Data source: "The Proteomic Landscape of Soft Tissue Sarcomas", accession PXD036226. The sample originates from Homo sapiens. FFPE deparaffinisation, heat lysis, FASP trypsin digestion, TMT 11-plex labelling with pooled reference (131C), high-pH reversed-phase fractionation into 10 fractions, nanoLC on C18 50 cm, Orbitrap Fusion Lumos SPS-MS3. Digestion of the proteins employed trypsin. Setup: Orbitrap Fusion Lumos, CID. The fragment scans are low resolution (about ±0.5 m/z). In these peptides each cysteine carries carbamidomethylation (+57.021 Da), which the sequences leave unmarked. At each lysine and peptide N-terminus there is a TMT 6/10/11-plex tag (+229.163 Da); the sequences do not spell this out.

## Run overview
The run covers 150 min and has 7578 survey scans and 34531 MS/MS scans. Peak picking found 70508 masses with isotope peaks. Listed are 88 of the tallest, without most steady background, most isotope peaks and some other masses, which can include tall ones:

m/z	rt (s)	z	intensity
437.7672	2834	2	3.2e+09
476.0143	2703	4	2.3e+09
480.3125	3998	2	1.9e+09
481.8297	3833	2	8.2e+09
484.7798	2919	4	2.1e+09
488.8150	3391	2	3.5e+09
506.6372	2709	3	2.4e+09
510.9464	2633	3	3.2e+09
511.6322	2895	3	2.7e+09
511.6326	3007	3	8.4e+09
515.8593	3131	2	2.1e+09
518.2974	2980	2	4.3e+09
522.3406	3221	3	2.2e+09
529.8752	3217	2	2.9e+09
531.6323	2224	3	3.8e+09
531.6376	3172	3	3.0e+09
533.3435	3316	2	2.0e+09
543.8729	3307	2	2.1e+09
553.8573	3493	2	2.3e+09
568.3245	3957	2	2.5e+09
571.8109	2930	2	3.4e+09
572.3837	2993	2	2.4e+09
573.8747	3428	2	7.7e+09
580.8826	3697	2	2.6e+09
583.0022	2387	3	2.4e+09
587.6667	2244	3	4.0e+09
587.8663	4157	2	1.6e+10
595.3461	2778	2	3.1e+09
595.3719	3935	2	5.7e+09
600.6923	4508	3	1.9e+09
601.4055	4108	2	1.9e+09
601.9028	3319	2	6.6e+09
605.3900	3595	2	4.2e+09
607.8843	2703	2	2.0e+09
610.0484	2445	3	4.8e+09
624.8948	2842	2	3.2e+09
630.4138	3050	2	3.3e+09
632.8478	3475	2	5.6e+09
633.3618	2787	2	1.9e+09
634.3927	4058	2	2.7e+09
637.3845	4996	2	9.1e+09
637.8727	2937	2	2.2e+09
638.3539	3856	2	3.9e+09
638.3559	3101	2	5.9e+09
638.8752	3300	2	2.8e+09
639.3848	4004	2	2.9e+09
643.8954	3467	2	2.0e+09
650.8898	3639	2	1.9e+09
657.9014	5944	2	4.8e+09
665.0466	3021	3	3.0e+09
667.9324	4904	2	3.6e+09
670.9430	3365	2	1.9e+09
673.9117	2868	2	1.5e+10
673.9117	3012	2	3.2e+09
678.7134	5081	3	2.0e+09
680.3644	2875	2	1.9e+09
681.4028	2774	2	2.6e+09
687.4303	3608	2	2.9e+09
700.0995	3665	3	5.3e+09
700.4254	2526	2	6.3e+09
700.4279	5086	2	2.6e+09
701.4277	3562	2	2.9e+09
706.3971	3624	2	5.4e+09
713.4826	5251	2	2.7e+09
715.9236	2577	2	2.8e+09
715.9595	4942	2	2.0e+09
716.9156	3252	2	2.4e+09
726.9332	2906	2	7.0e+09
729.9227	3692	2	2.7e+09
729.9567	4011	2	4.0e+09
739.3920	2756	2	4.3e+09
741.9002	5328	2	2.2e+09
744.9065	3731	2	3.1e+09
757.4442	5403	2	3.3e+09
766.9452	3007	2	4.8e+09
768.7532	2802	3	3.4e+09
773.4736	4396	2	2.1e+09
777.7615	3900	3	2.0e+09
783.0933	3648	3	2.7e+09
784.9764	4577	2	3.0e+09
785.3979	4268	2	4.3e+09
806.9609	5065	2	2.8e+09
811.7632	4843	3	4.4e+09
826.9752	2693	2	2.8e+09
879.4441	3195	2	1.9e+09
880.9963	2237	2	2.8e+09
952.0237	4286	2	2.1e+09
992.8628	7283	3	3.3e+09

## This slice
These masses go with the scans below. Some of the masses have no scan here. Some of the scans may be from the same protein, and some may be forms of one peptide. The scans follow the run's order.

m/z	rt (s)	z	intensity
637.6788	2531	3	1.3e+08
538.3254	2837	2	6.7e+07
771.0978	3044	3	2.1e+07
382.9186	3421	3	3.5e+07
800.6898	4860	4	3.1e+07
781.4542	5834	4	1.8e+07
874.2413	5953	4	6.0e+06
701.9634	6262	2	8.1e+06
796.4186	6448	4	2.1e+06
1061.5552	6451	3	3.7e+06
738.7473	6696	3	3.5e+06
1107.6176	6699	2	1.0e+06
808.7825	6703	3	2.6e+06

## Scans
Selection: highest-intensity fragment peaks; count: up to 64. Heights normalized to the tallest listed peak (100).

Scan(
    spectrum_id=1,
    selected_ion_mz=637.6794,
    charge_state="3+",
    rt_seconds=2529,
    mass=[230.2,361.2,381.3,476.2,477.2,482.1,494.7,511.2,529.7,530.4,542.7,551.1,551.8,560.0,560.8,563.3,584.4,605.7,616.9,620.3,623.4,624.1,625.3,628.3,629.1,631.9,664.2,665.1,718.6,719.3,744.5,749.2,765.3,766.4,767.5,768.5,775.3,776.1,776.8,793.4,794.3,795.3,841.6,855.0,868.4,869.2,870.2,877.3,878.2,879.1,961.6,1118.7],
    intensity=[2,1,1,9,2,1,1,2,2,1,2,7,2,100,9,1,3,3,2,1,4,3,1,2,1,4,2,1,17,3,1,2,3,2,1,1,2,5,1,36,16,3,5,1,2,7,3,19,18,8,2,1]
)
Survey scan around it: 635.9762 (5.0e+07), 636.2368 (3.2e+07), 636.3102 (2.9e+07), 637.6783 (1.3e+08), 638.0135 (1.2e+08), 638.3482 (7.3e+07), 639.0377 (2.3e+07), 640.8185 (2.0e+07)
Fragment matches:
b2 476.2
b2 iso1 477.2
y7++ 560.0
parent-H2O+++ 631.9
b4 664.2
b4 iso1 665.1
y10++ 718.6
a5 765.3
b5-H2O 775.3
y11++ 776.1
b5 793.4
b5 iso1 794.3
Top candidate: MDSTEPPYSQKR(me) [75%]
Protein: Elongation factor 1-alpha 1 (EEF1A1, P68104) (or a close relative), if the peptide is right

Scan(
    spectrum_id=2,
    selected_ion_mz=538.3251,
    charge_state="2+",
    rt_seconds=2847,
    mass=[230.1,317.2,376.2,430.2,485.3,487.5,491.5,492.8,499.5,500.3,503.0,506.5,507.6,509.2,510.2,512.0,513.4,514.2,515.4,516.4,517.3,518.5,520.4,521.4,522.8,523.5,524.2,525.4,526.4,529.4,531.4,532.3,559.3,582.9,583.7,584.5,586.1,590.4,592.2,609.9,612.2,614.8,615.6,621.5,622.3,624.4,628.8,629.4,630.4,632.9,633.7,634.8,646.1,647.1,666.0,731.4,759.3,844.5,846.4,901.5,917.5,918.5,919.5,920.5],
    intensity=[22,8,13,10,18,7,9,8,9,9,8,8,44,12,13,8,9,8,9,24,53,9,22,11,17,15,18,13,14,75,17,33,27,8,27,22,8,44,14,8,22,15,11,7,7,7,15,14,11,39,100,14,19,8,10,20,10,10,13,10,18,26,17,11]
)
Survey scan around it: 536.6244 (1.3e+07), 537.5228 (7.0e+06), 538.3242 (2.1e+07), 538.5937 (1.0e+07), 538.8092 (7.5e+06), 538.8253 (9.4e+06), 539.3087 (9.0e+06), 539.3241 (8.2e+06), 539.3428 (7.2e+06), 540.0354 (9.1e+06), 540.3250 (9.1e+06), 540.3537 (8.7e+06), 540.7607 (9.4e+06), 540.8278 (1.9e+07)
Fragment matches:
b1 317.2
b2 430.2
y5 517.3
y5 iso1 518.5
parent-H2O++ 529.4
a3 531.4
b3 559.3
b5 731.4
y7 759.3
b6 844.5
b7 901.5
Top candidate: SLEATLGR [99%]
Protein: Small ribosomal subunit protein mS31 (MRPS31, Q92665)

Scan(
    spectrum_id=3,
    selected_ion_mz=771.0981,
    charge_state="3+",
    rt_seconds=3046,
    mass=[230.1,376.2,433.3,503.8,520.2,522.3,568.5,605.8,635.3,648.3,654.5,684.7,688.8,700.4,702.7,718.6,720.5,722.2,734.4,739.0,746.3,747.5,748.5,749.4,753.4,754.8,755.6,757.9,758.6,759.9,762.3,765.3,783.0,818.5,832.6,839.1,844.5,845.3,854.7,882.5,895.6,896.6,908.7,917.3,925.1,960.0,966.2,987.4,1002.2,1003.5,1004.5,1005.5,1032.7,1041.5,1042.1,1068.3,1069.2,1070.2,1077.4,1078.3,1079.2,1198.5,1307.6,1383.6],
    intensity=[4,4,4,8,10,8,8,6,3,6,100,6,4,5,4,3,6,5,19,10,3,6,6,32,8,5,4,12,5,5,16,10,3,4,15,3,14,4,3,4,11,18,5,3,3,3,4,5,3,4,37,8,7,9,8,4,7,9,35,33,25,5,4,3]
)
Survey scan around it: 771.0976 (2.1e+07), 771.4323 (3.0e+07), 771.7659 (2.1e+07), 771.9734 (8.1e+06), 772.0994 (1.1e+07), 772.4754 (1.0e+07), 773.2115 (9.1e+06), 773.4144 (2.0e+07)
Fragment matches:
y1 376.2
y2 433.3
y3 520.2
b2 522.3
b5++ 568.5
b3 635.3
y4 648.3
b7++ 654.5
b8++ 734.4
y5 747.5
parent-H2O+++ 765.3
b9++ 783.0
b10++ 832.6
y11++ 839.1
y6 844.5
y6 iso1 845.3
y12++ 895.6
b11++ 896.6
y7 1004.5
y7 iso1 1005.5
b7 1307.6
Top candidate: YEIKE(me)GDCPVQSGK [70%]; or YEIKEGD(me)CPVQSGK [15%]
Protein: Kininogen-1 (KNG1, P01042)

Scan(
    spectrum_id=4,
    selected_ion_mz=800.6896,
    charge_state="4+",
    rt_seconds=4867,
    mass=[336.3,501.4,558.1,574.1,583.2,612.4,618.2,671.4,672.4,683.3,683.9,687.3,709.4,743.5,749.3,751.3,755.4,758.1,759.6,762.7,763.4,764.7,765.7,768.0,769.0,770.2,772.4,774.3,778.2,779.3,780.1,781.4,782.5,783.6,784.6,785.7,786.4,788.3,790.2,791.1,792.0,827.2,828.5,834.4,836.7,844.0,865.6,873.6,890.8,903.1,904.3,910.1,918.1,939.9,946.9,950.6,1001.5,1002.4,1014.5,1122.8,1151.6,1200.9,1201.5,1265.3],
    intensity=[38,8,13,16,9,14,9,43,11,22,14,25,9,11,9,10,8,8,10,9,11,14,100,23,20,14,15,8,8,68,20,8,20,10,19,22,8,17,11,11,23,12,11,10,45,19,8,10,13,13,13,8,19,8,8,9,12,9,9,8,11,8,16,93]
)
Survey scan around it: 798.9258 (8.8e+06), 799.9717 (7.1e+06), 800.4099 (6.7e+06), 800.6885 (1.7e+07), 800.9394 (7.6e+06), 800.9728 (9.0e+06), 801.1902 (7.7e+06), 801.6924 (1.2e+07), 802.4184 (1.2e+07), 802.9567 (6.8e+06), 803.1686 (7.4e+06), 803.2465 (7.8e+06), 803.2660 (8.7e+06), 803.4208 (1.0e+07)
Fragment matches:
y4++ 336.3
b3 501.4
y4 671.4
y4 iso1 672.4
y9++ 759.6
b11++ 764.7
y5-H2O 781.4
y5-NH3 782.5
y5-NH3 iso1 783.6
y11++ 836.7
y12++ 918.1
b16++ 1151.6
b17++ 1201.5
b18++ 1265.3
Top candidate: IASFSQNCDIYPGKDFVQPPTK [90%]
Protein: Kininogen-1 (KNG1, P01042)

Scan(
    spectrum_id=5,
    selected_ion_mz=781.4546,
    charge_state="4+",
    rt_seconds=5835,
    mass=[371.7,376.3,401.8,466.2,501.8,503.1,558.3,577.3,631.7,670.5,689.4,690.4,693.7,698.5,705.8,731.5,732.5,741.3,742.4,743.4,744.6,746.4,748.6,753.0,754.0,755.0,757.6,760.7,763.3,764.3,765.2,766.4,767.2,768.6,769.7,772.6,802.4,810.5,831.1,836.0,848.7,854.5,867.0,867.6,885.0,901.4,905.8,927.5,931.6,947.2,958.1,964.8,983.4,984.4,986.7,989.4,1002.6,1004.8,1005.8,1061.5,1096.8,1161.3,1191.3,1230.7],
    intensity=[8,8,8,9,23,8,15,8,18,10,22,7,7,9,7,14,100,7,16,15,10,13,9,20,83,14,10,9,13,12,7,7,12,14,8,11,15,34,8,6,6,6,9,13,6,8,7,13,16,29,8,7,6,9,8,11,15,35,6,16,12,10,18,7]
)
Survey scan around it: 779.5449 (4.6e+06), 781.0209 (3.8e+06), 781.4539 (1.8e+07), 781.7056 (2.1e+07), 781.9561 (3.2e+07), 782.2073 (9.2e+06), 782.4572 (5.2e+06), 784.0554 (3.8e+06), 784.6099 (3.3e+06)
Fragment matches:
y4++ 371.7
b4-H2O or b9++ 558.3
b5 689.4
b5 iso1 690.4
y4 742.4
y11++ 754.0
b6 802.4
y12++ 810.5
b14-H2O++ 848.7
y13++ 867.0
b7 931.6
y14++ 947.2
b8 1002.6
y15++ 1004.8
y17++ 1096.8
y18++ 1161.3
b20++ 1191.3
b10 1230.7
Top candidate: SGTTLLEALDCILPPTRPTDKPLR [99%]
Protein: Elongation factor 1-alpha 1 (EEF1A1, P68104) (or a close relative)

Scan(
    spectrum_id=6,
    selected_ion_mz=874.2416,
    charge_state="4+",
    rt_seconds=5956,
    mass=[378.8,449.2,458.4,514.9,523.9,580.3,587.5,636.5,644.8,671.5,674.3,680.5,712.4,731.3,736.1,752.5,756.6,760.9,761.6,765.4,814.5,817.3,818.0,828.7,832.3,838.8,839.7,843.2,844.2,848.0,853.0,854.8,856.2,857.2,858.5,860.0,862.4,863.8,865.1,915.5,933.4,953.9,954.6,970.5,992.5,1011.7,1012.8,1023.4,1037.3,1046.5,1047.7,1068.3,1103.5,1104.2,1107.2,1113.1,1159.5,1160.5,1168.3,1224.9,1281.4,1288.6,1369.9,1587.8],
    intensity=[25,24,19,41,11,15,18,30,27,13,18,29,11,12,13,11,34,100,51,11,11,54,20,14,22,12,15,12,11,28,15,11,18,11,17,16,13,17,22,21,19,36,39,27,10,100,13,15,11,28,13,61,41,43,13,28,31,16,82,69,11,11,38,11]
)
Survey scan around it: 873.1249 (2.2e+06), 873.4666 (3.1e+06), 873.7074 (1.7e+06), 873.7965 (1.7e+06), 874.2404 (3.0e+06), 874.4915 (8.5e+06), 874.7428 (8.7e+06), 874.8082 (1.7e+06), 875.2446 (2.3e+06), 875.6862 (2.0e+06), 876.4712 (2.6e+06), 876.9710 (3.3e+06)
Fragment matches:
y4++ 378.8
y14+++ 636.5
b5 674.3
y10++ or y16+++ 712.4
b6 731.3
y4 756.6
y11++ 760.9
b7 832.3
y20+++ 854.8
b8 933.4
y14++ 953.9
y15++ 1011.7
b9 1046.5
b9 iso1 1047.7
y16++ 1068.3
y17++ 1103.5
b10 1159.5
b10 iso1 1160.5
y18++ 1168.3
y19++ 1224.9
y20++ 1281.4
b11 1288.6
b24++ 1369.9
b14 1587.8
Top candidate: DGNASGTTLLEALDCILPPTRPTDKPLR(me) [65%]; or DGNASGTTLLEALDCILPPTRPTD(me)KPLR [10%]; or DGNASGTTLLEALDCILPPTR(me)PTDKPLR [10%]
Protein: Elongation factor 1-alpha 1 (EEF1A1, P68104) (or a close relative)

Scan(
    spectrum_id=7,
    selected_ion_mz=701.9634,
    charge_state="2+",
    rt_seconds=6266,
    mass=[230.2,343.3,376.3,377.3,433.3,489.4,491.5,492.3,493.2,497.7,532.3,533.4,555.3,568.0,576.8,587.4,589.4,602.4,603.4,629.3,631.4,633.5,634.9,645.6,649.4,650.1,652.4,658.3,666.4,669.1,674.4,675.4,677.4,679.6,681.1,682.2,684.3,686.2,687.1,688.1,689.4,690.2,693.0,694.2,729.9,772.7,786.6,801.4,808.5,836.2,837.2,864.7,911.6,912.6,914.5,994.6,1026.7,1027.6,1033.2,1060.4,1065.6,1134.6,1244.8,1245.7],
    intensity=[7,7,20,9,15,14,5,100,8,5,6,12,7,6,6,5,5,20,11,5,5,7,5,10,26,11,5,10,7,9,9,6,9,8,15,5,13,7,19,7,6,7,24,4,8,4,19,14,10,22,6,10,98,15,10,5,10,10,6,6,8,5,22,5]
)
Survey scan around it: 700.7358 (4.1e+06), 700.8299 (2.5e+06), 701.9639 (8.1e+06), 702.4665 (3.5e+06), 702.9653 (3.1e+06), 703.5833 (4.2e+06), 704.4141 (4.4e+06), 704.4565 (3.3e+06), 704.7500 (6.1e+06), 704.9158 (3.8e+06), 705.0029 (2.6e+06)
Fragment matches:
y1 376.3
b1 377.3
y2 489.4
b2 492.3
b2 iso1 493.2
b3 589.4
y3 602.4
y3 iso1 603.4
a4 674.4
b4-H2O 684.3
parent-H2O++ 693.0
b5 801.4
y6 911.6
y6 iso1 912.6
b6 914.5
y7 1026.7
Top candidate: FDPLVILK [99%]
Protein: Acyl-coenzyme A synthetase ACSM2A, mitochondrial (ACSM2A, Q08AH3) (or a close relative)

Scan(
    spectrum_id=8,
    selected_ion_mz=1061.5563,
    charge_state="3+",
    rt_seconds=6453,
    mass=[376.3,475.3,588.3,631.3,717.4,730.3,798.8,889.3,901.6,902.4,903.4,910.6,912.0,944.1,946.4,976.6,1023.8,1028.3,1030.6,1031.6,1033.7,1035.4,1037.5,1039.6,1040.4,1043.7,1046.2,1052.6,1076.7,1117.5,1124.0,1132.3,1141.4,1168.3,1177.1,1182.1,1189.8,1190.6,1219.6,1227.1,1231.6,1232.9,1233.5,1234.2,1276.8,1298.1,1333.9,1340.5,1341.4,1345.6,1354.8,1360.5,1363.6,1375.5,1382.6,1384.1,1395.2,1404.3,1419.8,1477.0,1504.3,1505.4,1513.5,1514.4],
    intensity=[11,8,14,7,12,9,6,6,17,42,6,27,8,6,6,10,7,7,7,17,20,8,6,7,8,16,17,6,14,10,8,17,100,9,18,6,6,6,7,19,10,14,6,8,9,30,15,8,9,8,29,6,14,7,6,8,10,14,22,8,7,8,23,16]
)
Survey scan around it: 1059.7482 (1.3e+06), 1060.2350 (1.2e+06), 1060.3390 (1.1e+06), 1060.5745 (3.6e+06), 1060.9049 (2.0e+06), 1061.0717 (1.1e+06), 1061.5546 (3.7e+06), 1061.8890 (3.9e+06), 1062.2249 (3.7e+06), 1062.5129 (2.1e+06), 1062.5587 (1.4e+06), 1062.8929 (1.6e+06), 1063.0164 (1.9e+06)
Fragment matches:
y1 376.3
y2 475.3
y3 588.3
b4 631.3
y4 717.4
b5 730.3
y6 901.6
b7 902.4
b7 iso1 903.4
y14++ 910.6
b17++ 976.6
y7 1030.6
b8 1031.6
b18++ 1033.7
y18++ 1076.7
a10 or y8 1117.5
y19-H2O++ or b20-H2O++ 1132.3
y19++ or b20++ 1141.4
b21-H2O++ 1168.3
b21++ 1177.1
y21++ 1227.1
y9 1231.6
b22++ 1233.5
y22++ 1276.8
b23++ 1298.1
y23++ 1333.9
b24++ 1354.8
b12 1363.6
y10 1382.6
y24++ 1384.1
b25-H2O++ 1395.2
b25++ 1404.3
y25++ 1419.8
Top candidate: DATNVGDEGGFAPNILENSEALELVK + a sodium ion in place of a proton (+21.982 Da) (site open) [90%]
Protein: Gamma-enolase (ENO2, P09104)

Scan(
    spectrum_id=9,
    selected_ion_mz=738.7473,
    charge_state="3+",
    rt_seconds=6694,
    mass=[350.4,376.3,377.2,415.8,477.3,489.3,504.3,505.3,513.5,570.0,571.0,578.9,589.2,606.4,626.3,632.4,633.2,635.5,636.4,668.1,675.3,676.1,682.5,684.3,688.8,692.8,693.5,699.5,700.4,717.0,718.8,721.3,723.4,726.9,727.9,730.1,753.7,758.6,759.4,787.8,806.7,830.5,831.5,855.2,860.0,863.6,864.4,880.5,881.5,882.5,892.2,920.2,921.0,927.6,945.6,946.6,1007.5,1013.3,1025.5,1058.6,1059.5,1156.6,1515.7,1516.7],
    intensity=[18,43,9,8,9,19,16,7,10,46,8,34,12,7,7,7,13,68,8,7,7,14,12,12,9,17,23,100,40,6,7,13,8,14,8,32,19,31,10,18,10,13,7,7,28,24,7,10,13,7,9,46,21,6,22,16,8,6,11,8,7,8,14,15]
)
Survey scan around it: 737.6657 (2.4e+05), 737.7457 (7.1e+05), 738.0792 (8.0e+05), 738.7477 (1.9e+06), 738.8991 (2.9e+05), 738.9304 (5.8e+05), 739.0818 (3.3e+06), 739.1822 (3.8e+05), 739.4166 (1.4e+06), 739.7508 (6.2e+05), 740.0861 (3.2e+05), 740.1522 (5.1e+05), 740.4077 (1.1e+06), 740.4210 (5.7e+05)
Fragment matches:
y4++ 350.4
y1 376.3
y1 iso1 377.2
y5++ 415.8
a3 477.3
y2 489.3
b8-H2O++ 504.3
b3 505.3
b8++ 513.5
b9-H2O++ 570.0
b9++ 578.9
b4 606.4
b10-H2O++ 626.3
b10++ 635.5
y4-NH3 682.5
b11++ 692.8
y4 699.5
y4 iso1 700.4
b12++ 758.6
y5 830.5
y5 iso1 831.5
b14++ 863.6
b6 881.5
b6 iso1 882.5
b15++ 920.2
y6-H2O 927.6
y6 945.6
y6 iso1 946.6
b8-H2O 1007.5
b8 1025.5
y7 1058.6
y7 iso1 1059.5
b9 1156.6
b12 1515.7
b12 iso1 1516.7
Top candidate: GAFTFQGSMIDMPLLK [99%]
Protein: Citramalyl-CoA lyase, mitochondrial (CLYBL, Q8N0X4)

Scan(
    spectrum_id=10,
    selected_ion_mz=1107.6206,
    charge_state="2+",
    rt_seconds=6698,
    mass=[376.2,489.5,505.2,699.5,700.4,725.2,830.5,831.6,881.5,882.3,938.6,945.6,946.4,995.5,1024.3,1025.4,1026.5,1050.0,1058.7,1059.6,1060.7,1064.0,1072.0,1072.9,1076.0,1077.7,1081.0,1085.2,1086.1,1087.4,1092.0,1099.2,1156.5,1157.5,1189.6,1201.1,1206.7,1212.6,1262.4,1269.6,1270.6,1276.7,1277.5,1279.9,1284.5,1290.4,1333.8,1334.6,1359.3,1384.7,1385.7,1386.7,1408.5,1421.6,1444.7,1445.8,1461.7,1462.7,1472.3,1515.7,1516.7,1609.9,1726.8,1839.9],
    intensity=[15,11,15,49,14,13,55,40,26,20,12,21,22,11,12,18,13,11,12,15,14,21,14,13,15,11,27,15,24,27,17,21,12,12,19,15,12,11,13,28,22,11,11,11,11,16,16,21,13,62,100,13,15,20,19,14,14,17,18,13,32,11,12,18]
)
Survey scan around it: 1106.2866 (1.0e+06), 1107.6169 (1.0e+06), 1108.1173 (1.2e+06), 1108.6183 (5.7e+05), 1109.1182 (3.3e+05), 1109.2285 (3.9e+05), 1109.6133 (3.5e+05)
The same neutral mass as scan 9, in a different charge state and at about the same time. Recurring here: scan 9's b9, b12, y1, y2, y4, y5, y6 and y7.
Fragment matches:
y1 376.2
y2 489.5
b3 505.2
y4 699.5
y4 iso1 700.4
y5 830.5
b6 881.5
b7 938.6
y6 945.6
b8 1025.4
b8 iso1 1026.5
y7 1058.7
b9 1156.5
y8 1189.6
b10 1269.6
b10 iso1 1270.6
y9 1276.7
y9 iso1 1277.5
y10 1333.8
b11 1384.7
y11 1461.7
b12 1515.7
Top candidate: GAFTFQGSMIDMPLLK [99%]
Protein: Citramalyl-CoA lyase, mitochondrial (CLYBL, Q8N0X4)

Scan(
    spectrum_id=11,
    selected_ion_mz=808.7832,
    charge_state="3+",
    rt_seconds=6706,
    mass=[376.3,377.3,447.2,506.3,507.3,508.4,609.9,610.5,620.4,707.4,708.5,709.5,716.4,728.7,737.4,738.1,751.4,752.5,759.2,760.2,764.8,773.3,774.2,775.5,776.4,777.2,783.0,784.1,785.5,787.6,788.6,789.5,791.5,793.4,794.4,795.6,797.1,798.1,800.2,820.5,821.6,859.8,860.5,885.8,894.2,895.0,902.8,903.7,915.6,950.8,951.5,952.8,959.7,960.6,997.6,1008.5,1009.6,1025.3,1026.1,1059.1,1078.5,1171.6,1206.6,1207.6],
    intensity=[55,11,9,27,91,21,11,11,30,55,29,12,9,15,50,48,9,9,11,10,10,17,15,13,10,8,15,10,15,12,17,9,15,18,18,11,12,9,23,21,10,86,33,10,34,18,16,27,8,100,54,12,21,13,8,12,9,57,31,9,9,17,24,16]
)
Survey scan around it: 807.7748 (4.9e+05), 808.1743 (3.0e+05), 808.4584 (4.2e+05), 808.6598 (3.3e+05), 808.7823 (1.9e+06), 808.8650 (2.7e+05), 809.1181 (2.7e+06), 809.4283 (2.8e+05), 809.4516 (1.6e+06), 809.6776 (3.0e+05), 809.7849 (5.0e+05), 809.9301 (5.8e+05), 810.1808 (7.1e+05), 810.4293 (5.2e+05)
Fragment matches:
y1 376.3
y1 iso1 377.3
b2 506.3
y2 507.3
y2 iso1 508.4
y9++ 609.9
y3 620.4
y4 707.4
y4 iso1 708.5
b11++ 737.4
b5-H2O 785.5
y5 820.5
y5 iso1 821.6
b13++ 859.8
b14-H2O++ 894.2
b15-H2O++ 950.8
y6 951.5
b15++ 959.7
y7 1008.5
y7 iso1 1009.6
b16++ 1025.3
b7 1078.5
b8 1206.6
b8 iso1 1207.6
Top candidate: IYPTVN(deam)CQPLGMISLMK [85%]; or IYPTVNCQ(deam)PLGMISLMK [5%]
Protein: Kininogen-1 (KNG1, P01042)

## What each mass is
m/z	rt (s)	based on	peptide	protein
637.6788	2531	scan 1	MDSTEPPYSQKR(me) (uncertain)	EEF1A1 (or a close relative), if the peptide is right
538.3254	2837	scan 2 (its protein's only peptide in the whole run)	SLEATLGR	MRPS31 (rests on one peptide)
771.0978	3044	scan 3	YEIKE(me)GDCPVQSGK (site uncertain)	KNG1
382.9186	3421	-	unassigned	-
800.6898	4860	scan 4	IASFSQNCDIYPGKDFVQPPTK	KNG1
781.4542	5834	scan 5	SGTTLLEALDCILPPTRPTDKPLR	EEF1A1 (or a close relative)
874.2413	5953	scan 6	DGNASGTTLLEALDCILPPTRPTDKPLR(me) (site uncertain)	EEF1A1 (or a close relative)
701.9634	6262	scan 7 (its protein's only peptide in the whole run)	FDPLVILK	ACSM2A (or a close relative) (rests on one peptide)
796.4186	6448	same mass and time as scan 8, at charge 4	DATNVGDEGGFAPNILENSEALELVK + a sodium ion in place of a proton (+21.982 Da) (site open)	ENO2
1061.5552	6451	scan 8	DATNVGDEGGFAPNILENSEALELVK and a sodium ion in place of a proton (+21.982 Da), position not fixed by the fragments	ENO2
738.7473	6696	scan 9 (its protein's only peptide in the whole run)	GAFTFQGSMIDMPLLK	CLYBL (rests on one peptide)
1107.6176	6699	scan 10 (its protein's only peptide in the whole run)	GAFTFQGSMIDMPLLK	CLYBL (rests on one peptide)
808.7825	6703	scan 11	IYPTVN(deam)CQPLGMISLMK (site uncertain)	KNG1

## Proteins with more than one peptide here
- Scans 3, 4 and 11: 3 peptides of Kininogen-1 (KNG1, P01042). These scans cover residues 76-89, 241-262 and 364-380 of its 644 residues.
- Scans 5 and 6: 2 peptides of Elongation factor 1-alpha 1 (EEF1A1, P68104). These scans cover residues 220-247 of its 462 residues. Each could also come from a close relative. Scan 1 may belong here too.